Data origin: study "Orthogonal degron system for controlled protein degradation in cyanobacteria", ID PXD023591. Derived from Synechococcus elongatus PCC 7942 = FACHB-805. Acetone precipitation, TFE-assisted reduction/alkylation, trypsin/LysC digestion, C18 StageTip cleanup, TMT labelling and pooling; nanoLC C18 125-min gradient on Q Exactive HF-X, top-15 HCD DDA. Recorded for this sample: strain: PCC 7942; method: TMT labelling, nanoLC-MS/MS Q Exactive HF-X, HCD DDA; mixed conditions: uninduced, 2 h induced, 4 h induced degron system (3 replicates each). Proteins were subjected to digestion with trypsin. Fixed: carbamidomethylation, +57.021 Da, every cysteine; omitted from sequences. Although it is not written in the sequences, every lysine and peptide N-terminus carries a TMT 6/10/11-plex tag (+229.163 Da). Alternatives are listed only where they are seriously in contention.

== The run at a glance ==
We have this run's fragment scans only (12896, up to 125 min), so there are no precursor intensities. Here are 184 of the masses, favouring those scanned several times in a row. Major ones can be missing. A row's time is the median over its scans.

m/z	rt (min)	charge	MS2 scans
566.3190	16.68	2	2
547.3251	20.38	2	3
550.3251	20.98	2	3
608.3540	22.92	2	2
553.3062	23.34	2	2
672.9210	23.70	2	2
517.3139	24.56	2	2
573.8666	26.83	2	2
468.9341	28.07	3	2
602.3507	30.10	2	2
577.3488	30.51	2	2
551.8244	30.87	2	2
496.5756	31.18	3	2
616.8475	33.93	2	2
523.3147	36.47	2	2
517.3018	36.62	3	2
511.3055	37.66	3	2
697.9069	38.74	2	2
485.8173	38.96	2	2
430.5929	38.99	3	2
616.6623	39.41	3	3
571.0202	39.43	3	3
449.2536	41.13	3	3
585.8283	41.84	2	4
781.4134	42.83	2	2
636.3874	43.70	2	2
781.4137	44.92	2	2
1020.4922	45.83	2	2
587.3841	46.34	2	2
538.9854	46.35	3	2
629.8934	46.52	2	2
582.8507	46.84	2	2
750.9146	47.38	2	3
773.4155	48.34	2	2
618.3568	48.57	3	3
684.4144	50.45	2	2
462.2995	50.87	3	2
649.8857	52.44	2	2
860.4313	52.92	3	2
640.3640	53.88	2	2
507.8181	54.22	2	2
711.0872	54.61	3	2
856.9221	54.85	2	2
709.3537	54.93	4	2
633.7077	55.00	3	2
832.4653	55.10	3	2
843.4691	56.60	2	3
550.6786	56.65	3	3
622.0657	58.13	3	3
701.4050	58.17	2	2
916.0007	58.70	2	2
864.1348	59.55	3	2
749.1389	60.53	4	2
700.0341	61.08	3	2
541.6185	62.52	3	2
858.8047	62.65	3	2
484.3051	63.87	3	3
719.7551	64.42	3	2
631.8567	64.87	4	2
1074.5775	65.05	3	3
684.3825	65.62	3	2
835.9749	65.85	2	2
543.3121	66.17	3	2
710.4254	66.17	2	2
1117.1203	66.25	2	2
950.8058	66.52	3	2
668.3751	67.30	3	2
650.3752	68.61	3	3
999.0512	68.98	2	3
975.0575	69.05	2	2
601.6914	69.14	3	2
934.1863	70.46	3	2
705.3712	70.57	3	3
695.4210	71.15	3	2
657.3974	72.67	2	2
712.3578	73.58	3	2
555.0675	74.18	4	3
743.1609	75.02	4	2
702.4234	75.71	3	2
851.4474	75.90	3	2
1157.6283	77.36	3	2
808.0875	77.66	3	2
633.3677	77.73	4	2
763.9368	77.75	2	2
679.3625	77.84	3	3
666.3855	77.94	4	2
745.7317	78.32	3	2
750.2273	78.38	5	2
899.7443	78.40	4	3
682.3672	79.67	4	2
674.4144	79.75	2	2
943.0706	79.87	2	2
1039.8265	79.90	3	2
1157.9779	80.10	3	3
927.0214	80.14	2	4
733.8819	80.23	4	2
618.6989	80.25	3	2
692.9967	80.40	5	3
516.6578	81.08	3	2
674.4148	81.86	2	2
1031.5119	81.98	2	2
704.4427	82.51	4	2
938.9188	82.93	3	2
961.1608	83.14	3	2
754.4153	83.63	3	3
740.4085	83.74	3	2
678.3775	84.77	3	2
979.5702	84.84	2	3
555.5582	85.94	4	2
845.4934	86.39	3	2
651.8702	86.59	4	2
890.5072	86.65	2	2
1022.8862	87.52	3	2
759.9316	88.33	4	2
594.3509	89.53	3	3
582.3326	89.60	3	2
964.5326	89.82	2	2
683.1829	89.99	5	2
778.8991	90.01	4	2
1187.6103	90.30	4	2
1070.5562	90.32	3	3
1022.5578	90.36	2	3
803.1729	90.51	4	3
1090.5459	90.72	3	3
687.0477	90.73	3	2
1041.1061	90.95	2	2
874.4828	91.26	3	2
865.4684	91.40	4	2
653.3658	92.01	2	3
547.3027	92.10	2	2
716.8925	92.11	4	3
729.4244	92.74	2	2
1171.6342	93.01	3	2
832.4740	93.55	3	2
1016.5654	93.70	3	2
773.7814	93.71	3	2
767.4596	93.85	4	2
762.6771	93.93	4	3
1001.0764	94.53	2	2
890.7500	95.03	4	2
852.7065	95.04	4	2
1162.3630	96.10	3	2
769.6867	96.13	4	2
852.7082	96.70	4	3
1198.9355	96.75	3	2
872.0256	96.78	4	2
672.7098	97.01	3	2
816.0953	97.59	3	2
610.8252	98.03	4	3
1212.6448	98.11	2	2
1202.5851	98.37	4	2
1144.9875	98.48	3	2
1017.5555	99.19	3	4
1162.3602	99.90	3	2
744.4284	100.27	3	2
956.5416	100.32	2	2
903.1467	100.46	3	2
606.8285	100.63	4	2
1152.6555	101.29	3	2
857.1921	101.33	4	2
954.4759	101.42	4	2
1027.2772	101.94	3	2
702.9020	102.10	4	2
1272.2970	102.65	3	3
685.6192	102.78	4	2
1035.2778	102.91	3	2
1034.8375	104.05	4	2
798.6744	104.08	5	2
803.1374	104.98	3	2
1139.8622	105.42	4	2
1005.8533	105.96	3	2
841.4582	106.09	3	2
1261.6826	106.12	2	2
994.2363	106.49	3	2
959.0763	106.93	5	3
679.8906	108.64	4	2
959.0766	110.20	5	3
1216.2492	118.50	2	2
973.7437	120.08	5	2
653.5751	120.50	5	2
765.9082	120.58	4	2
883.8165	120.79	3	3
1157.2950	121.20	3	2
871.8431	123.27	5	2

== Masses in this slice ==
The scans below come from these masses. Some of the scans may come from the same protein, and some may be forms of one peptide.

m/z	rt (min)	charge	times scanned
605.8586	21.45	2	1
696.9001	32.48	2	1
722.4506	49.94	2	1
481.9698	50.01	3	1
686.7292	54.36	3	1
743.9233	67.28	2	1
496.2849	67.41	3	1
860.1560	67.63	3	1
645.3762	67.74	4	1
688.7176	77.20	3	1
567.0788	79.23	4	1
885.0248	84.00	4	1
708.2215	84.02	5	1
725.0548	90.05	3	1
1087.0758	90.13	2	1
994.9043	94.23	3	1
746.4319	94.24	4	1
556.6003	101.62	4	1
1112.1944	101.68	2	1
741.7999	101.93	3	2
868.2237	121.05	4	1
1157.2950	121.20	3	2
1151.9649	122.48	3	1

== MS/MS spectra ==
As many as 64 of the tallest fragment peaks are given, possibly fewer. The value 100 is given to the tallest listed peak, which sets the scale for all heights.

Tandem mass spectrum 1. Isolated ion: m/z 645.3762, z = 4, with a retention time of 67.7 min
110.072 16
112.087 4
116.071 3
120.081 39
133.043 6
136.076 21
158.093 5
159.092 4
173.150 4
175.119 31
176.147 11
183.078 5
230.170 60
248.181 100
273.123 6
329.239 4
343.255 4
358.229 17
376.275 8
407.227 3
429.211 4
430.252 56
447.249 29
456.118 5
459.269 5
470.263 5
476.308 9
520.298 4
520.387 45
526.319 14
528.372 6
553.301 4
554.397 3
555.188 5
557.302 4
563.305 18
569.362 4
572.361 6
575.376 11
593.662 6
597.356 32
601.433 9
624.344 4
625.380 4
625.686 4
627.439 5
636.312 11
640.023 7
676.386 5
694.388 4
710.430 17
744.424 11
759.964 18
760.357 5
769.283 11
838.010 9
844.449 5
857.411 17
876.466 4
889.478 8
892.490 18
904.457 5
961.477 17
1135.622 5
Putative peptide: QPAAFCGVVGLKPTYGLVSR, high, 90%
Peaks accounted for: 175.119 -> y1 +R; 694.388 -> y6; 892.490 -> y8 +PT; 625.380 -> y9²⁺ +K; 710.430 -> y11²⁺ +GL; 759.964 -> y12²⁺ +V; 838.010 -> y14²⁺ +GV; 358.229 -> b1 +Q; 526.319 -> b3 +PA; 597.356 -> b4 +A; 744.424 -> b5 +F; 904.457 -> b6 +C; 961.477 -> b7 +G; 158.093 -> y1-NH3; 569.362 -> a4; 876.466 -> a6; 528.372 -> int GLK; 627.439 -> int VGLK; 112.087 -> Imm-R-NH3; 120.081 -> Imm-F; 133.043 -> Imm-C(cam); 136.076 -> Imm-Y; 230.170 -> intact tag

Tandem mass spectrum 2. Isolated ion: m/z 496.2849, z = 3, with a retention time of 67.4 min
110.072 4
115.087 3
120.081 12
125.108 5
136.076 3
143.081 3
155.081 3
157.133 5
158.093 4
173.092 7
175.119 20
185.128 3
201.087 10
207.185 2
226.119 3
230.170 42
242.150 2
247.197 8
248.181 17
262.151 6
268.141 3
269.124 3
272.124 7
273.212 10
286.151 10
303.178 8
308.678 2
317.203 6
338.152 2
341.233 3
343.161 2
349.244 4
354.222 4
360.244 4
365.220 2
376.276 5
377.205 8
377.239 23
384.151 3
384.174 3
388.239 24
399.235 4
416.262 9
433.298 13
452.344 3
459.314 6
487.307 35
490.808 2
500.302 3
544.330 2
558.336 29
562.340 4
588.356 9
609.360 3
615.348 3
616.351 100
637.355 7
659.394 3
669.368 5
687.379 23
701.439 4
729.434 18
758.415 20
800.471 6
Putative peptide: SAVEIAEAALQR, very high, 99%
Peaks accounted for: 175.119 -> y1 +R; 303.178 -> y2 +Q; 416.262 -> y3 +L; 558.336 -> y5 +AA; 687.379 -> y6 +E; 758.415 -> y7 +A; 317.203 -> b1 +S; 388.239 -> b2 +A; 487.307 -> b3 +V; 616.351 -> b4 +E; 729.434 -> b5 +I; 800.471 -> b6 +A; 158.093 -> y1-NH3; 286.151 -> y2-NH3; 399.235 -> y3-NH3; 669.368 -> y6-H2O; 360.244 -> a2; 459.314 -> a3; 588.356 -> a4; 701.439 -> a5; 115.087 -> int AA-CO; 143.081 -> int AA; 157.133 -> int IA-CO; 173.092 -> int AE-CO; 185.128 -> int IA; 201.087 -> int AE; 242.150 -> int LQ; 272.124 -> int AEA; 343.161 -> int AEAA; 230.170 -> intact tag

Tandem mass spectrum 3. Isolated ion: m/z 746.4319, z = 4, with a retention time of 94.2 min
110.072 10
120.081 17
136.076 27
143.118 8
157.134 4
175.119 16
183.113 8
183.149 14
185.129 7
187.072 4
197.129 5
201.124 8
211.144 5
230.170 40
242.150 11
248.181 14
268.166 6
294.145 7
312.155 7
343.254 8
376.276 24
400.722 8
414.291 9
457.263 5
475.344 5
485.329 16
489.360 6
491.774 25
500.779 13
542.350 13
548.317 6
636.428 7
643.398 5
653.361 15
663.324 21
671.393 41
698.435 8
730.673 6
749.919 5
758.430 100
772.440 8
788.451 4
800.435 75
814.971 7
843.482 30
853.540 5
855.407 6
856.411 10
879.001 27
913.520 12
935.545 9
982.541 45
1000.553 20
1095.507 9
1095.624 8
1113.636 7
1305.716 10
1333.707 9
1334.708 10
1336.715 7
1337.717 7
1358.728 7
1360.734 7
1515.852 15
Putative peptide: IAAGEEISLLAGIPIGIKDNLCTR, very high, 99%
Peaks accounted for: 175.119 -> y1 +R; 663.324 -> y5; 1305.716 -> y9; 653.361 -> y9²⁺; 1515.852 -> y11 +PI; 758.430 -> y11²⁺; 814.971 -> y12²⁺ +I; 843.482 -> y13²⁺ +G; 879.001 -> y14²⁺ +A; 935.545 -> y15²⁺ +L; 343.254 -> b1 +I; 414.291 -> b2 +A; 485.329 -> b3 +A; 542.350 -> b4 +G; 671.393 -> b5 +E; 800.435 -> b6 +E; 913.520 -> b7 +I; 1000.553 -> b8 +S; 1113.636 -> b9 +L; 749.919 -> y11-NH3²⁺; 982.541 -> b8-H2O; 1095.624 -> b9-H2O; 643.398 -> a5; 772.440 -> a6; 157.134 -> int LA-CO; 183.113 -> int IS-H2O; 183.149 -> int IP-CO; 185.129 -> int LA; 187.072 -> int GE; 201.124 -> int IS; 211.144 -> int IP; 242.150 -> int LAG; 268.166 -> int GIP; 853.540 -> int PIGIKD; 230.170 -> intact tag

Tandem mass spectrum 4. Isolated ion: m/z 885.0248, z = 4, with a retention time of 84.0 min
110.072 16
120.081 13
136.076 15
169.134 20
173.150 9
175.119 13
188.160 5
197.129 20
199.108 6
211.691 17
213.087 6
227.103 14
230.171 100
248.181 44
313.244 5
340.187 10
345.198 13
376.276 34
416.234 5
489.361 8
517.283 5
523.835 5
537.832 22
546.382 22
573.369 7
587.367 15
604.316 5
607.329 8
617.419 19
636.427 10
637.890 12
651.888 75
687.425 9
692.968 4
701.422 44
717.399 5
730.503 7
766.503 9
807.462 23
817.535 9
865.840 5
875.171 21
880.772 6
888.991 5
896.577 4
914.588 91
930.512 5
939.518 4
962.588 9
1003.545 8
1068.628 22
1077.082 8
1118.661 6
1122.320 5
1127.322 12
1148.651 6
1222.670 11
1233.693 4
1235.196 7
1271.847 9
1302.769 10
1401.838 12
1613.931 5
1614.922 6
Putative peptide: DATSLKVEVPDYTQFLKPSLAGIK, very high, 99%
Peaks accounted for: 376.276 -> y1 +K; 489.361 -> y2 +I; 546.382 -> y3 +G; 617.419 -> y4 +A; 730.503 -> y5 +L; 817.535 -> y6 +S; 914.588 -> y7 +P; 1271.847 -> y8 +K; 636.427 -> y8²⁺; 692.968 -> y9²⁺ +L; 766.503 -> y10²⁺ +F; 962.588 -> y13²⁺ +YTQ; 1068.628 -> y15²⁺ +PD; 345.198 -> b1 +D; 416.234 -> b2 +A; 517.283 -> b3 +T; 604.316 -> b4 +S; 717.399 -> b5 +L; 537.832 -> b6²⁺ +K; 587.367 -> b7²⁺ +V; 1302.769 -> b8 +E; 651.888 -> b8²⁺; 1401.838 -> b9 +V; 701.422 -> b9²⁺; 1613.931 -> b11 +PD; 807.462 -> b11²⁺; 888.991 -> b12²⁺ +Y; 939.518 -> b13²⁺ +T; 1003.545 -> b14²⁺ +Q; 1077.082 -> b15²⁺ +F; 875.171 -> b17³⁺ +LK; 896.577 -> y7-H2O; 930.512 -> b13-H2O²⁺; 880.772 -> parent-NH3⁴⁺; 169.134 -> int VP-CO; 197.129 -> int VP; 213.087 -> int PD; 120.081 -> Imm-F; 136.076 -> Imm-Y; 230.171 -> intact tag; 1614.922 -> b11 iso1

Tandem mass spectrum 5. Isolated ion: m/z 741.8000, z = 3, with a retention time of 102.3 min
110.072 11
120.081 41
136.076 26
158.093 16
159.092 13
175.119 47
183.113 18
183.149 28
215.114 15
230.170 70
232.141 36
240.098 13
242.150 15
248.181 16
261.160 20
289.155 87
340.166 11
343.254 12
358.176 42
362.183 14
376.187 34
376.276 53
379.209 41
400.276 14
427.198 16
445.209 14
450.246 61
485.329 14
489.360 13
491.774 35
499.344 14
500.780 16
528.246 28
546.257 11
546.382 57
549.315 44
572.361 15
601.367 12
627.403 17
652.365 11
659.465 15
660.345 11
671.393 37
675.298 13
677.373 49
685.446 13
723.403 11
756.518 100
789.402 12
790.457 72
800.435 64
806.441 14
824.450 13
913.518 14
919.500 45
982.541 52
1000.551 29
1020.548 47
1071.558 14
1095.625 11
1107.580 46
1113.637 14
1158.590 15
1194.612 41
Against scan 3, this peptide measures about 759.32 Da lighter. Recurring here: that scan's b1, b3, b5, b6, b7, b8 and b9. Moved by the same mass: scan 3's y11 to 756.518 (y5 here).
Putative peptide: IAAGEEISLLAGIPIGIK, very high, 99%
Peaks accounted for: 376.276 -> y1 +K; 489.360 -> y2 +I; 546.382 -> y3 +G; 659.465 -> y4 +I; 756.518 -> y5 +P; 343.254 -> b1 +I; 485.329 -> b3 +AA; 671.393 -> b5 +GE; 800.435 -> b6 +E; 913.518 -> b7 +I; 1000.551 -> b8 +S; 1113.637 -> b9 +L; 982.541 -> b8-H2O; 1095.625 -> b9-H2O; 242.150 -> int LAG; 230.170 -> intact tag

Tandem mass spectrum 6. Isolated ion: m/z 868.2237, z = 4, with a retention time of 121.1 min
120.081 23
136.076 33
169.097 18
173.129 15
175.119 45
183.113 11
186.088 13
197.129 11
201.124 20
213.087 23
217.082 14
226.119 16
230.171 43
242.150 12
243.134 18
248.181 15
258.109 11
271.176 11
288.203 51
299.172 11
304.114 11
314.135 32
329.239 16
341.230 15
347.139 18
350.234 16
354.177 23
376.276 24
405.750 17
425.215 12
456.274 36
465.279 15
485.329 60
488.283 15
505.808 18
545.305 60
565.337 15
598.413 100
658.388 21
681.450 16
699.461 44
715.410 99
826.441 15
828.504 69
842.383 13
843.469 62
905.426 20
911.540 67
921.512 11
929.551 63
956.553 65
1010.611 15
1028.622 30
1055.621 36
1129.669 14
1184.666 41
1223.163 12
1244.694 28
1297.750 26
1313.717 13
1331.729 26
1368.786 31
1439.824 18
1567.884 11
Putative peptide: VGVITETVTDSPAGQAM[Oxidation]QAALEVLQGLGAEIR, high, 90%
Peaks accounted for: 175.119 -> y1 +R; 288.203 -> y2 +I; 488.283 -> y4 +AE; 545.305 -> y5 +G; 658.388 -> y6 +L; 715.410 -> y7 +G; 843.469 -> y8 +Q; 956.553 -> y9 +L; 1055.621 -> y10 +V; 1184.666 -> y11 +E; 1297.750 -> y12 +L; 1368.786 -> y13 +A; 1439.824 -> y14 +A; 1567.884 -> y15 +Q; 329.239 -> b1 +V; 485.329 -> b3 +GV; 598.413 -> b4 +I; 699.461 -> b5 +T; 828.504 -> b6 +E; 929.551 -> b7 +T; 1028.622 -> b8 +V; 1129.669 -> b9 +T; 1244.694 -> b10 +D; 1331.729 -> b11 +S; 271.176 -> y2-NH3; 826.441 -> y8-NH3; 681.450 -> b5-H2O; 911.540 -> b7-H2O; 1010.611 -> b8-H2O; 1313.717 -> b11-H2O; 169.097 -> int PA; 173.129 -> int TV-CO; 183.113 -> int TV-H2O; 186.088 -> int GQ; 201.124 -> int TV; 217.082 -> int TD; 226.119 -> int PAG; 242.150 -> int LQ; 243.134 -> int LE; 258.109 -> int GAE; 299.172 -> int LQG; 304.114 -> int TDS; 347.139 -> int QAM[Oxidation]; 354.177 -> int PAGQ; 425.215 -> int PAGQA; 230.171 -> intact tag

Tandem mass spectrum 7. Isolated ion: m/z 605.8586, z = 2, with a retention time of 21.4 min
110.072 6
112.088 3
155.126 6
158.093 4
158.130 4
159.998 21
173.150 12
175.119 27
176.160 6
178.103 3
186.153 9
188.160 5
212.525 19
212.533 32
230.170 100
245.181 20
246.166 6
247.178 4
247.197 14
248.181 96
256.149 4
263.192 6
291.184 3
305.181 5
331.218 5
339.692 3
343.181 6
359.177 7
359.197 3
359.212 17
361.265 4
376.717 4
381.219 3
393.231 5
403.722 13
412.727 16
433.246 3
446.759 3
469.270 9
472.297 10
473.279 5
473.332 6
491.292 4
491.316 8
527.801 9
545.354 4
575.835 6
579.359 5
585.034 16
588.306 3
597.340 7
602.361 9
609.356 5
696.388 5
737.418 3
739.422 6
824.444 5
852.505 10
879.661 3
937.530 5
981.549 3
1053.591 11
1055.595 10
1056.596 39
Putative peptide: ELHSQLVR, very high, 99%
Peaks accounted for: 175.119 -> y1 +R; 602.361 -> y5; 739.422 -> y6 +H; 852.505 -> y7 +L; 359.212 -> b1 +E; 472.297 -> b2 +L; 609.356 -> b3 +H; 696.388 -> b4 +S; 824.444 -> b5 +Q; 412.727 -> b5²⁺; 937.530 -> b6 +L; 469.270 -> b6²⁺; 158.093 -> y1-NH3; 339.692 -> b4-H2O²⁺; 403.722 -> b5-H2O²⁺; 331.218 -> a1; 597.340 -> parent-NH3²⁺; 110.072 -> Imm-H; 112.088 -> Imm-R-NH3; 230.170 -> intact tag

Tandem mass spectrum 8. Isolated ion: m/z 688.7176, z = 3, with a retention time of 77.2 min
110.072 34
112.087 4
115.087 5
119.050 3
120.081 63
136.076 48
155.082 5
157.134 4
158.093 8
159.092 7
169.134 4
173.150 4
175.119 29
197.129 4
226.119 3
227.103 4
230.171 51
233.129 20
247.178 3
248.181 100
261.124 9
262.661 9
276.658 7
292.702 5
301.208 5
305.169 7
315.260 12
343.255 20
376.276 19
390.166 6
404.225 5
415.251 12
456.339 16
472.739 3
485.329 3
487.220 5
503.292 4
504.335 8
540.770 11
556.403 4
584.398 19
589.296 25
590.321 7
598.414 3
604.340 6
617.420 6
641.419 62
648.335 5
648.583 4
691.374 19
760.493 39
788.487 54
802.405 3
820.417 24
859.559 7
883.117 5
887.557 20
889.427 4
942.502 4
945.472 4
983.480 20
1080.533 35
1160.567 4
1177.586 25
Putative peptide: ILQGFVPPYESTVTQR, very high, 99%
Peaks accounted for: 175.119 -> y1 +R; 404.225 -> y3 +TQ; 503.292 -> y4 +V; 604.340 -> y5 +T; 691.374 -> y6 +S; 820.417 -> y7 +E; 983.480 -> y8 +Y; 1080.533 -> y9 +P; 540.770 -> y9²⁺; 1177.586 -> y10 +P; 589.296 -> y10²⁺; 343.255 -> b1 +I; 456.339 -> b2 +L; 584.398 -> b3 +Q; 641.419 -> b4 +G; 788.487 -> b5 +F; 887.557 -> b6 +V; 158.093 -> y1-NH3; 802.405 -> y7-H2O; 1160.567 -> y10-NH3; 315.260 -> a1; 556.403 -> a3; 760.493 -> a5; 859.559 -> a6; 169.134 -> int VP-CO; 197.129 -> int VP; 233.129 -> int PY-CO; 261.124 -> int PY; 390.166 -> int PYE; 487.220 -> int PPYE; 112.087 -> Imm-R-NH3; 120.081 -> Imm-F; 136.076 -> Imm-Y; 230.171 -> intact tag

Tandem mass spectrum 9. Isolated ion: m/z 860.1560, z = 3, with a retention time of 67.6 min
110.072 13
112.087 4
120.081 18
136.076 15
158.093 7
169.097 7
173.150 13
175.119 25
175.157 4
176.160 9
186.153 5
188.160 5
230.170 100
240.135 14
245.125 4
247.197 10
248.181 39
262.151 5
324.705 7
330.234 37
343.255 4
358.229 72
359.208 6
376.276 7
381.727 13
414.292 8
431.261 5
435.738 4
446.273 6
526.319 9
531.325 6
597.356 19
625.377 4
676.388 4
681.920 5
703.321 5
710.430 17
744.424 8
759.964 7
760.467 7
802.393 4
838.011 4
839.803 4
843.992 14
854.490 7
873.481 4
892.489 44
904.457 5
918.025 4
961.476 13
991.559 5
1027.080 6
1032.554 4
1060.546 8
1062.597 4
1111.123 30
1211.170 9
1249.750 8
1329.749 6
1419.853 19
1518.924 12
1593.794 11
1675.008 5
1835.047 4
The same neutral mass as scan 1, at another charge and at about the same time. Recurring here: that scan's b6, b7, y1, y8, y9²⁺, y11²⁺, y12²⁺ and y14²⁺.
Putative peptide: QPAAFCGVVGLKPTYGLVSR, very high, 99%
Peaks accounted for: 175.119 -> y1 +R; 262.151 -> y2 +S; 531.325 -> y5 +GLV; 892.489 -> y8 +PTY; 1249.750 -> y9 +K; 625.377 -> y9²⁺; 681.920 -> y10²⁺ +L; 1419.853 -> y11 +G; 710.430 -> y11²⁺; 1518.924 -> y12 +V; 759.964 -> y12²⁺; 1675.008 -> y14 +GV; 838.011 -> y14²⁺; 1835.047 -> y15 +C; 918.025 -> y15²⁺; 991.559 -> y16²⁺ +F; 1027.080 -> y17²⁺ +A; 1062.597 -> y18²⁺ +A; 1111.123 -> y19²⁺ +P; 358.229 -> b1 +Q; 526.319 -> b3 +PA; 597.356 -> b4 +A; 744.424 -> b5 +F; 904.457 -> b6 +C; 961.476 -> b7 +G; 1060.546 -> b8 +V; 843.992 -> b12²⁺; 158.093 -> y1-NH3; 245.125 -> y2-NH3; 330.234 -> a1; 1032.554 -> a8; 854.490 -> parent-NH3³⁺; 169.097 -> int PA; 240.135 -> int PAA; 112.087 -> Imm-R-NH3; 120.081 -> Imm-F; 136.076 -> Imm-Y; 230.170 -> intact tag; 760.467 -> y12²⁺ iso1

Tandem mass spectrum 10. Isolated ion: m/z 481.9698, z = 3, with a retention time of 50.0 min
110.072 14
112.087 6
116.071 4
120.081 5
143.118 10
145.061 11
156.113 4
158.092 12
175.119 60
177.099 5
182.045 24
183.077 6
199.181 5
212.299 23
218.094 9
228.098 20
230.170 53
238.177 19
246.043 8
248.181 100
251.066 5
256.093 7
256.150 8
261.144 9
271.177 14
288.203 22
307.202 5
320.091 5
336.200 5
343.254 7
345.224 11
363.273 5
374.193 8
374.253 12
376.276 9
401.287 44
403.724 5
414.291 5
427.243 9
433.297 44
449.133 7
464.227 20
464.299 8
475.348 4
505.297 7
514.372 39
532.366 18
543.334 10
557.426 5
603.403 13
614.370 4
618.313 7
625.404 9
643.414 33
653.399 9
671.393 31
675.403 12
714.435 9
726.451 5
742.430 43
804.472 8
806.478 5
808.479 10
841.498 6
Putative peptide: LAEAGAVAVGK, very high, 99%
Peaks accounted for: 376.276 -> y1 +K; 433.297 -> y2 +G; 532.366 -> y3 +V; 603.403 -> y4 +A; 343.254 -> b1 +L; 414.291 -> b2 +A; 543.334 -> b3 +E; 614.370 -> b4 +A; 671.393 -> b5 +G; 742.430 -> b6 +A; 841.498 -> b7 +V; 714.435 -> a6; 230.170 -> intact tag

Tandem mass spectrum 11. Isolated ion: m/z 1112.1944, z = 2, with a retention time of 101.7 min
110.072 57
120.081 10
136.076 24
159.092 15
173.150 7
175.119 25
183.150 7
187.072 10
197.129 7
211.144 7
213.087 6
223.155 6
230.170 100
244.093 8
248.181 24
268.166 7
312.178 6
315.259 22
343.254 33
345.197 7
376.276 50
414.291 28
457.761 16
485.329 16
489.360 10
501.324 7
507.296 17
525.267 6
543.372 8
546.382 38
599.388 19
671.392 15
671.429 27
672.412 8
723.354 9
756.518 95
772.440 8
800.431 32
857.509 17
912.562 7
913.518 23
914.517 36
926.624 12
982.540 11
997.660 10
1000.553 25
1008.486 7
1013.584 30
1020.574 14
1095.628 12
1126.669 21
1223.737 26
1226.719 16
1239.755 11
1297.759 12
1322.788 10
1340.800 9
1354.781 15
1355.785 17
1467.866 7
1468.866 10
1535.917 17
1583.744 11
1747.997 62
Same neutral mass as scan 5, in a different charge state. Recurring here: that scan's b5, b6, b7, b8, y1, y2, y3 and y5.
Putative peptide: IAAGEEISLLAGIPIGIK, very high, 99%
Peaks accounted for: 376.276 -> y1 +K; 489.360 -> y2 +I; 546.382 -> y3 +G; 756.518 -> y5 +PI; 926.624 -> y7 +GI; 997.660 -> y8 +A; 343.254 -> b1 +I; 414.291 -> b2 +A; 485.329 -> b3 +A; 671.392 -> b5 +GE; 800.431 -> b6 +E; 913.518 -> b7 +I; 1000.553 -> b8 +S; 1226.719 -> b10 +LL; 1297.759 -> b11 +A; 1354.781 -> b12 +G; 1467.866 -> b13 +I; 982.540 -> b8-H2O; 1095.628 -> b9-H2O; 315.259 -> a1; 772.440 -> a6; 268.166 -> int GIP; 230.170 -> intact tag; 1355.785 -> b12 iso1; 1468.866 -> b13 iso1

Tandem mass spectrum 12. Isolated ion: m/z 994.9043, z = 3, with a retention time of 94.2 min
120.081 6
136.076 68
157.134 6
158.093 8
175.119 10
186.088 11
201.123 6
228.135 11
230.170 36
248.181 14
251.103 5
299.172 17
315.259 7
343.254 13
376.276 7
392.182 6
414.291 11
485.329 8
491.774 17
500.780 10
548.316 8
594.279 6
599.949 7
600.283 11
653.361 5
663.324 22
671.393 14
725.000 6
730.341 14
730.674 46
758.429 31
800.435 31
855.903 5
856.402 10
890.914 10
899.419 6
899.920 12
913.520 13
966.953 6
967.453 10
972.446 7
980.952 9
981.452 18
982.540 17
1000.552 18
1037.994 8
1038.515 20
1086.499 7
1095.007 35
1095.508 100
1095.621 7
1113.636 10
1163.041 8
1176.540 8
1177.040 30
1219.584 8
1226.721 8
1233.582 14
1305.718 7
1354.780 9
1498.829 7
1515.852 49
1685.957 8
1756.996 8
Same neutral mass as scan 3, at another charge and at about the same time. Recurring here: scan 3's b8, b9, y1, y5, y9, y9²⁺, y11 and y11²⁺.
Putative peptide: IAAGEEISLLAGIPIGIKDNLCTR, very high, 99%
Peaks accounted for: 175.119 -> y1 +R; 663.324 -> y5; 1305.718 -> y9; 653.361 -> y9²⁺; 1515.852 -> y11 +PI; 758.429 -> y11²⁺; 1685.957 -> y13 +GI; 1756.996 -> y14 +A; 343.254 -> b1 +I; 414.291 -> b2 +A; 485.329 -> b3 +A; 671.393 -> b5 +GE; 800.435 -> b6 +E; 913.520 -> b7 +I; 1000.552 -> b8 +S; 1113.636 -> b9 +L; 1226.721 -> b10 +L; 1354.780 -> b12 +AG; 158.093 -> y1-NH3; 1498.829 -> y11-NH3; 982.540 -> b8-H2O; 1095.621 -> b9-H2O; 315.259 -> a1; 230.170 -> intact tag

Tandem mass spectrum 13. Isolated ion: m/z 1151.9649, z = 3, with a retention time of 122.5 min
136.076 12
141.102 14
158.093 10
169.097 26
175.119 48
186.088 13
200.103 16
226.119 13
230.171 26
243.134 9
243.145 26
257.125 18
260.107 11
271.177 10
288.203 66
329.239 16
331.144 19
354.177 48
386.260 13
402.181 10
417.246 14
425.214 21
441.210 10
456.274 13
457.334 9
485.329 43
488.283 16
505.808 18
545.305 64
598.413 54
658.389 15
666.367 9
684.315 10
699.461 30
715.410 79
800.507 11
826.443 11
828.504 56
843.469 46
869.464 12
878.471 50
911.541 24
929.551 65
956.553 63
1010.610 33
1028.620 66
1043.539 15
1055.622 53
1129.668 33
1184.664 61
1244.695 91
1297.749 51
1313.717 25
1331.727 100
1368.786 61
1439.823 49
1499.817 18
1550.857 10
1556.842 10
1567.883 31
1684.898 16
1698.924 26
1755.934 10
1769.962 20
Relative to scan 6, this peptide measures about 15.99 Da lighter. Recurring here: that scan's y8, y9, y10, y11, y12, y13, y14 and y15.
Putative peptide: VGVITETVTDSPAGQAMQAALEVLQGLGAEIR, high, 90%
Peaks accounted for: 175.119 -> y1 +R; 288.203 -> y2 +I; 417.246 -> y3 +E; 488.283 -> y4 +A; 545.305 -> y5 +G; 658.389 -> y6 +L; 715.410 -> y7 +G; 843.469 -> y8 +Q; 956.553 -> y9 +L; 1055.622 -> y10 +V; 1184.664 -> y11 +E; 1297.749 -> y12 +L; 1368.786 -> y13 +A; 1439.823 -> y14 +A; 1567.883 -> y15 +Q; 1698.924 -> y16 +M; 1769.962 -> y17 +A; 329.239 -> b1 +V; 386.260 -> b2 +G; 485.329 -> b3 +V; 598.413 -> b4 +I; 699.461 -> b5 +T; 828.504 -> b6 +E; 929.551 -> b7 +T; 1028.620 -> b8 +V; 1129.668 -> b9 +T; 1244.695 -> b10 +D; 1331.727 -> b11 +S; 1499.817 -> b13 +PA; 1556.842 -> b14 +G; 1684.898 -> b15 +Q; 1755.934 -> b16 +A; 158.093 -> y1-NH3; 271.177 -> y2-NH3; 826.443 -> y8-NH3; 1550.857 -> y15-NH3; 911.541 -> b7-H2O; 1010.610 -> b8-H2O; 1313.717 -> b11-H2O; 457.334 -> a3; 800.507 -> a6; 141.102 -> int PA-CO; 169.097 -> int PA; 186.088 -> int GQ; 200.103 -> int QA; 226.119 -> int PAG; 243.134 -> int LE; 257.125 -> int AGQ; 260.107 -> int MQ; 331.144 -> int QAM; 354.177 -> int PAGQ; 402.181 -> int AMQA; 425.214 -> int PAGQA; 230.171 -> intact tag

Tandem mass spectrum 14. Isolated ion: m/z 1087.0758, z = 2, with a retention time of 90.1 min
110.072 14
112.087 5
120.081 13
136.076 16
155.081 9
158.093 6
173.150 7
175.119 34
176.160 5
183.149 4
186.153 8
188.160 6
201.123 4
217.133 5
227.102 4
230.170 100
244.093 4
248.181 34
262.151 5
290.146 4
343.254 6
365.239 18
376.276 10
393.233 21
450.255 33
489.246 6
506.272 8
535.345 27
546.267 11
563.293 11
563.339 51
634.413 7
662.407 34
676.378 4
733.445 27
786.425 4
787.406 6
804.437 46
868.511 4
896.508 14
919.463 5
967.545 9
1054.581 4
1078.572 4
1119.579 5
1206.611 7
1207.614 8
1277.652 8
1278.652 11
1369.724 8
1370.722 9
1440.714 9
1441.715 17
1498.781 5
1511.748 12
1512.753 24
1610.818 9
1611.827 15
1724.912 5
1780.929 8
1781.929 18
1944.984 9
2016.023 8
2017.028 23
Putative peptide: YGLVAYASSLDQIGPFSR, very high, 99%
Peaks accounted for: 175.119 -> y1 +R; 262.151 -> y2 +S; 506.272 -> y4 +PF; 563.293 -> y5 +G; 676.378 -> y6 +I; 804.437 -> y7 +Q; 919.463 -> y8 +D; 1119.579 -> y10 +SL; 1206.611 -> y11 +S; 1277.652 -> y12 +A; 1440.714 -> y13 +Y; 1511.748 -> y14 +A; 1610.818 -> y15 +V; 1780.929 -> y17 +GL; 393.233 -> b1 +Y; 450.255 -> b2 +G; 563.339 -> b3 +L; 662.407 -> b4 +V; 733.445 -> b5 +A; 896.508 -> b6 +Y; 967.545 -> b7 +A; 1054.581 -> b8 +S; 1369.724 -> b11 +SLD; 158.093 -> y1-NH3; 489.246 -> y4-NH3; 546.267 -> y5-NH3; 786.425 -> y7-H2O; 787.406 -> y7-NH3; 365.239 -> a1; 535.345 -> a3; 634.413 -> a4; 868.511 -> a6; 1078.572 -> parent-NH3²⁺; 155.081 -> int GP; 201.123 -> int SL; 244.093 -> int DQ; 112.087 -> Imm-R-NH3; 120.081 -> Imm-F; 136.076 -> Imm-Y; 230.170 -> intact tag; 1207.614 -> y11 iso1; 1278.652 -> y12 iso1; 1370.722 -> b11 iso1; 1611.827 -> y15 iso1

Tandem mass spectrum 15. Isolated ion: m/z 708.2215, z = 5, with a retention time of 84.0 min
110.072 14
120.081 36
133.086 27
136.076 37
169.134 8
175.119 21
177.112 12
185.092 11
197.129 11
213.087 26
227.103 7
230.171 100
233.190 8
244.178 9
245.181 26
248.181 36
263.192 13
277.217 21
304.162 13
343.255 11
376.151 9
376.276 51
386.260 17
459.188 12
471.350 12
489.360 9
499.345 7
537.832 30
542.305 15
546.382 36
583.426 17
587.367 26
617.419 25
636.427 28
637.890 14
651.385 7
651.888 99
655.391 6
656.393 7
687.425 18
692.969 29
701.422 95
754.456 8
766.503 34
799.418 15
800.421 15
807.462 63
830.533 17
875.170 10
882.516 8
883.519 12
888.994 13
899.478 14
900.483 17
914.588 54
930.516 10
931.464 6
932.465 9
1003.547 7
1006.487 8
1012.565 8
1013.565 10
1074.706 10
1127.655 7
Same neutral mass as scan 4, at another charge and at about the same time. Recurring here: that scan's y1, y2, y3, y4, y7, y8²⁺, y9²⁺ and y10²⁺.
Putative peptide: DATSLKVEVPDYTQFLKPSLAGIK, very high, 99%
Peaks accounted for: 376.276 -> y1 +K; 489.360 -> y2 +I; 245.181 -> y2²⁺; 546.382 -> y3 +G; 617.419 -> y4 +A; 914.588 -> y7 +PSL; 636.427 -> y8²⁺ +K; 692.969 -> y9²⁺ +L; 766.503 -> y10²⁺ +F; 830.533 -> y11²⁺ +Q; 537.832 -> b6²⁺; 587.367 -> b7²⁺ +V; 651.888 -> b8²⁺ +E; 701.422 -> b9²⁺ +V; 807.462 -> b11²⁺ +PD; 888.994 -> b12²⁺ +Y; 1003.547 -> b14²⁺ +TQ; 875.170 -> b17³⁺ +FLK; 471.350 -> y2-H2O; 930.516 -> b13-H2O²⁺; 169.134 -> int VP-CO; 185.092 -> int PS; 197.129 -> int VP; 213.087 -> int PD; 376.151 -> int PDY; 120.081 -> Imm-F; 136.076 -> Imm-Y; 230.171 -> intact tag

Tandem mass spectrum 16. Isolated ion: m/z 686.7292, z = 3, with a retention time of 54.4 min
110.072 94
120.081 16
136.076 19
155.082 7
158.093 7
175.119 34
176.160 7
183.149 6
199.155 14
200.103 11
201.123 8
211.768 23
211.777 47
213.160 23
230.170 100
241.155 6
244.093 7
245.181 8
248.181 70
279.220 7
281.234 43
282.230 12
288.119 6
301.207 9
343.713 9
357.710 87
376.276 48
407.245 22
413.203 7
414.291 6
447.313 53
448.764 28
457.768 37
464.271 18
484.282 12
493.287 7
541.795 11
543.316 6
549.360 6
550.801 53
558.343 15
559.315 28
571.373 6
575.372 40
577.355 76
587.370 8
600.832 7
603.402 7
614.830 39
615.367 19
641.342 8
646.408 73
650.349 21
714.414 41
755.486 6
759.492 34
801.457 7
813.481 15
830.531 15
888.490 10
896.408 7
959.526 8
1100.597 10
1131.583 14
Putative peptide: SFLHVTADQAIAQAK, very high, 99%
Peaks accounted for: 376.276 -> y1 +K; 447.313 -> y2 +A; 575.372 -> y3 +Q; 646.408 -> y4 +A; 759.492 -> y5 +I; 830.531 -> y6 +A; 464.271 -> b2 +SF; 577.355 -> b3 +L; 714.414 -> b4 +H; 357.710 -> b4²⁺; 813.481 -> b5 +V; 407.245 -> b5²⁺; 457.768 -> b6²⁺ +T; 493.287 -> b7²⁺ +A; 1100.597 -> b8 +D; 550.801 -> b8²⁺; 614.830 -> b9²⁺ +Q; 650.349 -> b10²⁺ +A; 558.343 -> y3-NH3; 448.764 -> b6-H2O²⁺; 484.282 -> b7-H2O²⁺; 541.795 -> b8-H2O²⁺; 641.342 -> b10-H2O²⁺; 549.360 -> a3; 200.103 -> int QA; 201.123 -> int VT; 244.093 -> int DQ; 288.119 -> int TAD; 110.072 -> Imm-H; 120.081 -> Imm-F; 230.170 -> intact tag

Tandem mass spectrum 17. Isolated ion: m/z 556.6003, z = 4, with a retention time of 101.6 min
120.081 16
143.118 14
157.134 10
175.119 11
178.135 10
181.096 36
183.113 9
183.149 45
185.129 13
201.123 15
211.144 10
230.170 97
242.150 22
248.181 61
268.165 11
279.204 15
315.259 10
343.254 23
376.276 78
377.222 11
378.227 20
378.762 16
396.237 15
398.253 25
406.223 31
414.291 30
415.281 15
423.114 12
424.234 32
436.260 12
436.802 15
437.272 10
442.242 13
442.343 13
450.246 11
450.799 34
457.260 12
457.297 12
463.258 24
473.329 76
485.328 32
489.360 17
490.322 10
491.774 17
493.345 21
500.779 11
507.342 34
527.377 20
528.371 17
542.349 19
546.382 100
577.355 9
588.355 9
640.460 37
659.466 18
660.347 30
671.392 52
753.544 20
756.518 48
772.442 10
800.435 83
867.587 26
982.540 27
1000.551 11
Same neutral mass as scan 11, at another charge and at about the same time. Recurring here: that scan's b3, b5, b6, b8, y1, y2, y3 and y5.
Putative peptide: IAAGEEISLLAGIPIGIK, very high, 99%
Peaks accounted for: 376.276 -> y1 +K; 489.360 -> y2 +I; 546.382 -> y3 +G; 659.466 -> y4 +I; 756.518 -> y5 +P; 378.762 -> y5²⁺; 343.254 -> b1 +I; 414.291 -> b2 +A; 485.328 -> b3 +A; 542.349 -> b4 +G; 671.392 -> b5 +E; 800.435 -> b6 +E; 1000.551 -> b8 +IS; 528.371 -> y3-H2O; 982.540 -> b8-H2O; 315.259 -> a1; 772.442 -> a6; 242.150 -> int LAG; 268.165 -> int GIP; 230.170 -> intact tag
Looks chimeric with: LALLLNVIDPK (3+, m/z 556.37): 473.329 -> y2; 527.377 -> b3; 588.355 -> y3; 640.460 -> b4; 753.544 -> b5; 867.587 -> b6

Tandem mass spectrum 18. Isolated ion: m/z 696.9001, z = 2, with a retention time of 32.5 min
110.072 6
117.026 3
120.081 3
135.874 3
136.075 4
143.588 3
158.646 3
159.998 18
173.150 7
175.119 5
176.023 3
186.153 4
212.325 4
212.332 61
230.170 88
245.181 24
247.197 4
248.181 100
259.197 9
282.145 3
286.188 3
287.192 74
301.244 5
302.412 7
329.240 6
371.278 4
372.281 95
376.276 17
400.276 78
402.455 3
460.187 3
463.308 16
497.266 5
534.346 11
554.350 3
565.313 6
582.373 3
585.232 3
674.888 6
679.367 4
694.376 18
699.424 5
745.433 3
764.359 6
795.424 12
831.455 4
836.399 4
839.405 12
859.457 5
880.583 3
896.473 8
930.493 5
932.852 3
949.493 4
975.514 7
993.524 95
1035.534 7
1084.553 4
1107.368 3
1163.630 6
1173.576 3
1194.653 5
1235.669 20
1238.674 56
Putative peptide: GIPTTCASK, very high, 99%
Peaks accounted for: 376.276 -> y1 +K; 463.308 -> y2 +S; 534.346 -> y3 +A; 694.376 -> y4 +C; 795.424 -> y5 +T; 896.473 -> y6 +T; 993.524 -> y7 +P; 497.266 -> y7²⁺; 287.192 -> b1 +G; 400.276 -> b2 +I; 699.424 -> b5 +PTT; 859.457 -> b6 +C; 930.493 -> b7 +A; 975.514 -> y7-H2O; 259.197 -> a1; 372.281 -> a2; 831.455 -> a6; 460.187 -> int PTTC; 230.170 -> intact tag

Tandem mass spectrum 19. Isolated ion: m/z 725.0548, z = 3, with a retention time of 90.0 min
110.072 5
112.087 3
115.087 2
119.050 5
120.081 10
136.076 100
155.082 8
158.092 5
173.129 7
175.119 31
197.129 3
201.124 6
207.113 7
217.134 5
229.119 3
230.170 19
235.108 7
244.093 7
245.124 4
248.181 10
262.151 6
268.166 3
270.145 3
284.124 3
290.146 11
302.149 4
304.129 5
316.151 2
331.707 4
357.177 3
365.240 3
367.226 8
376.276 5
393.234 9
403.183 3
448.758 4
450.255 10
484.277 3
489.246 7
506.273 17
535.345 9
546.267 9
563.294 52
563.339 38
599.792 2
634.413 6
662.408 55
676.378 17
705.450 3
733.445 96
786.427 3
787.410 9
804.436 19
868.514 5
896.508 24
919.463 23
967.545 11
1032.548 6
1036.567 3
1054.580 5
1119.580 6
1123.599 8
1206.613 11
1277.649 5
The same neutral mass as scan 14, in a different charge state and at about the same time. Recurring here: scan 14's y4, y5, y6, y7, y8, y10, y11 and y12.
Putative peptide: YGLVAYASSLDQIGPFSR, very high, 99%
Peaks accounted for: 175.119 -> y1 +R; 262.151 -> y2 +S; 506.273 -> y4 +PF; 563.294 -> y5 +G; 676.378 -> y6 +I; 804.436 -> y7 +Q; 919.463 -> y8 +D; 1032.548 -> y9 +L; 1119.580 -> y10 +S; 1206.613 -> y11 +S; 1277.649 -> y12 +A; 393.234 -> b1 +Y; 450.255 -> b2 +G; 563.339 -> b3 +L; 662.408 -> b4 +V; 733.445 -> b5 +A; 896.508 -> b6 +Y; 967.545 -> b7 +A; 1054.580 -> b8 +S; 158.092 -> y1-NH3; 245.124 -> y2-NH3; 489.246 -> y4-NH3; 546.267 -> y5-NH3; 786.427 -> y7-H2O; 787.410 -> y7-NH3; 1036.567 -> b8-H2O; 1123.599 -> b9-H2O; 365.240 -> a1; 535.345 -> a3; 634.413 -> a4; 705.450 -> a5; 868.514 -> a6; 155.082 -> int GP; 173.129 -> int SL-CO; 201.124 -> int SL; 207.113 -> int AY-CO; 229.119 -> int LD; 235.108 -> int AY; 244.093 -> int DQ; 268.166 -> int IGP; 302.149 -> int GPF; 316.151 -> int SLD; 357.177 -> int LDQ; 403.183 -> int SSLD; 112.087 -> Imm-R-NH3; 120.081 -> Imm-F; 136.076 -> Imm-Y; 230.170 -> intact tag

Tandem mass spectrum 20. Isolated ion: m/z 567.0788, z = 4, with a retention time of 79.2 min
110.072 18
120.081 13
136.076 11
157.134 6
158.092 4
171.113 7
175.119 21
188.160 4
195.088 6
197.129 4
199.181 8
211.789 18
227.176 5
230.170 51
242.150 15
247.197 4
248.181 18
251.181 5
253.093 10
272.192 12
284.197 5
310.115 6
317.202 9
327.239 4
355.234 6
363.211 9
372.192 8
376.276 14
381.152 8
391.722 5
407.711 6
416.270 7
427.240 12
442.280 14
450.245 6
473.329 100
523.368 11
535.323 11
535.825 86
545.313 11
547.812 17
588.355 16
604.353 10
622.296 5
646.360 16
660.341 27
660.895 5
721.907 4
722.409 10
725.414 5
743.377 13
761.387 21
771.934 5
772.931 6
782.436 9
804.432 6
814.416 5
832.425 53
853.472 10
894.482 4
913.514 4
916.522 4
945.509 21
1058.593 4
Putative peptide: SVEDTAILLGAIAGHDPK, very high, 99%
Peaks accounted for: 376.276 -> y1 +K; 473.329 -> y2 +P; 588.355 -> y3 +D; 725.414 -> y4 +H; 363.211 -> y4²⁺; 782.436 -> y5 +G; 391.722 -> y5²⁺; 853.472 -> y6 +A; 427.240 -> y6²⁺; 547.812 -> y9²⁺ +GAI; 604.353 -> y10²⁺ +L; 660.895 -> y11²⁺ +L; 317.202 -> b1 +S; 416.270 -> b2 +V; 545.313 -> b3 +E; 660.341 -> b4 +D; 761.387 -> b5 +T; 832.425 -> b6 +A; 945.509 -> b7 +I; 1058.593 -> b8 +L; 743.377 -> b5-H2O; 814.416 -> b6-H2O; 804.432 -> a6; 171.113 -> int LG; 195.088 -> int GH; 199.181 -> int IL-CO; 227.176 -> int IL; 242.150 -> int LGA; 253.093 -> int HD; 284.197 -> int LLG; 310.115 -> int GHD; 355.234 -> int LLGA; 381.152 -> int AGHD; 110.072 -> Imm-H; 230.170 -> intact tag

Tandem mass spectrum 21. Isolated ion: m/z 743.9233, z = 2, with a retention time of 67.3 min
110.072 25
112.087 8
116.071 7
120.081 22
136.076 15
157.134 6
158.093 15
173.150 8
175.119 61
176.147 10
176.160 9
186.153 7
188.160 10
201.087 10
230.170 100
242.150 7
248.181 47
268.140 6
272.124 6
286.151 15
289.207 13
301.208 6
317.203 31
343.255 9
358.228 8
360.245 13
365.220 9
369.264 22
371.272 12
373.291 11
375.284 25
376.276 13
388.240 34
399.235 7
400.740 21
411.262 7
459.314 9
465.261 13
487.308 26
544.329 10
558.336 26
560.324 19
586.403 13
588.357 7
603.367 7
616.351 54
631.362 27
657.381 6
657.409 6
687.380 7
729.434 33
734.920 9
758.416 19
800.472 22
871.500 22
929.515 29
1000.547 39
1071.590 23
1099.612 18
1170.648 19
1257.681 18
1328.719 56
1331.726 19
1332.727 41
Same neutral mass as scan 2, at another charge and at about the same time. Shared peaks include that scan's b3, b4, b5, b6, y1, y5, y6 and y7.
Putative peptide: SAVEIAEAALQR, very high, 99%
Peaks accounted for: 175.119 -> y1 +R; 558.336 -> y5; 687.380 -> y6 +E; 758.416 -> y7 +A; 871.500 -> y8 +I; 1099.612 -> y10 +VE; 1170.648 -> y11 +A; 317.203 -> b1 +S; 388.240 -> b2 +A; 487.308 -> b3 +V; 616.351 -> b4 +E; 729.434 -> b5 +I; 800.472 -> b6 +A; 929.515 -> b7 +E; 1000.547 -> b8 +A; 1071.590 -> b9 +A; 158.093 -> y1-NH3; 286.151 -> y2-NH3; 399.235 -> y3-NH3; 289.207 -> a1; 360.245 -> a2; 459.314 -> a3; 588.357 -> a4; 734.920 -> parent-H2O²⁺; 201.087 -> int AE; 242.150 -> int LQ; 272.124 -> int AEA; 112.087 -> Imm-R-NH3; 230.170 -> intact tag

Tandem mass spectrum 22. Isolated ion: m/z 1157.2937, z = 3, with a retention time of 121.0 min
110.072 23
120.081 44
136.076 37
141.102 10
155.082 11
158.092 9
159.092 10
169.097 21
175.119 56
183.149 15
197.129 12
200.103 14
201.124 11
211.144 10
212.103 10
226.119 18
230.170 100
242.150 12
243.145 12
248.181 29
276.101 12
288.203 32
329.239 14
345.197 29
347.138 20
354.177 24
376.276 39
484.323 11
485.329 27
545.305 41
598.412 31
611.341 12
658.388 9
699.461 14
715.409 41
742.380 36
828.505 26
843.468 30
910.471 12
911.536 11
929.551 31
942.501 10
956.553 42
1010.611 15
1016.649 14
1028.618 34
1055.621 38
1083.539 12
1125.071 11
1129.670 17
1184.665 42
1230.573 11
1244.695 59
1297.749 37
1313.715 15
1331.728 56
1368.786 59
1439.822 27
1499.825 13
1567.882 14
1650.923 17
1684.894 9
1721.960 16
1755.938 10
The same neutral mass as scan 6, at another charge and at about the same time. Recurring here: scan 6's y8, y9, y10, y11, y12, y13, y14 and y15.
Putative peptide: VGVITETVTDSPAGQAM[Oxidation]QAALEVLQGLGAEIR, very high, 99%
Peaks accounted for: 175.119 -> y1 +R; 288.203 -> y2 +I; 545.305 -> y5 +GAE; 658.388 -> y6 +L; 715.409 -> y7 +G; 843.468 -> y8 +Q; 956.553 -> y9 +L; 1055.621 -> y10 +V; 1184.665 -> y11 +E; 1297.749 -> y12 +L; 1368.786 -> y13 +A; 1439.822 -> y14 +A; 1567.882 -> y15 +Q; 329.239 -> b1 +V; 485.329 -> b3 +GV; 598.412 -> b4 +I; 699.461 -> b5 +T; 828.505 -> b6 +E; 929.551 -> b7 +T; 1028.618 -> b8 +V; 1129.670 -> b9 +T; 1244.695 -> b10 +D; 1331.728 -> b11 +S; 1499.825 -> b13 +PA; 1684.894 -> b15 +GQ; 1755.938 -> b16 +A; 158.092 -> y1-NH3; 1650.923 -> y16-CH4SO; 1721.960 -> y17-CH4SO; 911.536 -> b7-H2O; 1010.611 -> b8-H2O; 1313.715 -> b11-H2O; 141.102 -> int PA-CO; 169.097 -> int PA; 200.103 -> int QA; 201.124 -> int TV; 226.119 -> int PAG; 242.150 -> int LQ; 276.101 -> int M[Oxidation]Q; 347.138 -> int QAM[Oxidation]; 354.177 -> int PAGQ; 230.170 -> intact tag

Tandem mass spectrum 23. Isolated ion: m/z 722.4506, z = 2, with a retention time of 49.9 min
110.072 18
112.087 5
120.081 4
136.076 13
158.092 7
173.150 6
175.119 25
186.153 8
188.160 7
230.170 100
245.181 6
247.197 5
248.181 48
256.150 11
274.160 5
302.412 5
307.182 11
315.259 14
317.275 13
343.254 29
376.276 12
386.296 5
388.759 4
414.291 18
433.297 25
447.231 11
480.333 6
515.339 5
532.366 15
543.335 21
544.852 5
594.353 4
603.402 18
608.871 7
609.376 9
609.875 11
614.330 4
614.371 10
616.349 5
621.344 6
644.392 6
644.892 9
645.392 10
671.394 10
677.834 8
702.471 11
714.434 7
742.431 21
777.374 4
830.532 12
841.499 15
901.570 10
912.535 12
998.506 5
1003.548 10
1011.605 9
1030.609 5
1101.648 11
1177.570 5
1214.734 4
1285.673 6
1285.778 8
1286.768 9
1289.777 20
Same neutral mass as scan 10, in a different charge state and at about the same time. The peaks in common include scan 10's b4, b5, b6, b7, y1, y2, y3 and y4.
Putative peptide: LAEAGAVAVGK, very high, 99%
Peaks accounted for: 376.276 -> y1 +K; 433.297 -> y2 +G; 532.366 -> y3 +V; 603.402 -> y4 +A; 702.471 -> y5 +V; 830.532 -> y7 +GA; 901.570 -> y8 +A; 1030.609 -> y9 +E; 1101.648 -> y10 +A; 343.254 -> b1 +L; 414.291 -> b2 +A; 543.335 -> b3 +E; 614.371 -> b4 +A; 671.394 -> b5 +G; 742.431 -> b6 +A; 841.499 -> b7 +V; 912.535 -> b8 +A; 1011.605 -> b9 +V; 315.259 -> a1; 386.296 -> a2; 515.339 -> a3; 714.434 -> a6; 230.170 -> intact tag

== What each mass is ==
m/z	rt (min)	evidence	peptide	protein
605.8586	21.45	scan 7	ELHSQLVR	gatA
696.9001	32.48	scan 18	GIPTTCASK	gatA
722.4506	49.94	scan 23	LAEAGAVAVGK	gatA
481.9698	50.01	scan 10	LAEAGAVAVGK	gatA
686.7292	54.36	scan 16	SFLHVTADQAIAQAK	gatA
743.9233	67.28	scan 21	SAVEIAEAALQR	gatA
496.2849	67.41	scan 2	SAVEIAEAALQR	gatA
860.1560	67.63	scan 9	QPAAFCGVVGLKPTYGLVSR	gatA
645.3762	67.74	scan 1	QPAAFCGVVGLKPTYGLVSR	gatA
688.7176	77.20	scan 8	ILQGFVPPYESTVTQR	gatA
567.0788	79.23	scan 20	SVEDTAILLGAIAGHDPK	gatA
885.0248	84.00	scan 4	DATSLKVEVPDYTQFLKPSLAGIK	gatA
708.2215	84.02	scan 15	DATSLKVEVPDYTQFLKPSLAGIK	gatA
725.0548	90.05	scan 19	YGLVAYASSLDQIGPFSR	gatA
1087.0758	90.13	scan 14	YGLVAYASSLDQIGPFSR	gatA
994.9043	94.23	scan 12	IAAGEEISLLAGIPIGIKDNLCTR	gatA
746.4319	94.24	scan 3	IAAGEEISLLAGIPIGIKDNLCTR	gatA
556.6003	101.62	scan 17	IAAGEEISLLAGIPIGIK	gatA
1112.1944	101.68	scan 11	IAAGEEISLLAGIPIGIK	gatA
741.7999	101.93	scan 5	IAAGEEISLLAGIPIGIK	gatA
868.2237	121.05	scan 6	VGVITETVTDSPAGQAM[Oxidation]QAALEVLQGLGAEIR	gatA
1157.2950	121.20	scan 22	VGVITETVTDSPAGQAM[Oxidation]QAALEVLQGLGAEIR	gatA
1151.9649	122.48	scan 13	VGVITETVTDSPAGQAMQAALEVLQGLGAEIR	gatA

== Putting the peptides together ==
- Scans 1, 2, 3, 4, 5, 6, 7, 8, 9, 10, 11, 12, 13, 14, 15, 16, 17, 18, 19, 20, 21, 22 and 23: 13 peptides of Glutamyl-tRNA(Gln) amidotransferase subunit A (gatA, Q31LC2). These scans cover residues 6-13, 17-28, 38-52, 58-117 and 177-288 of its 479 residues.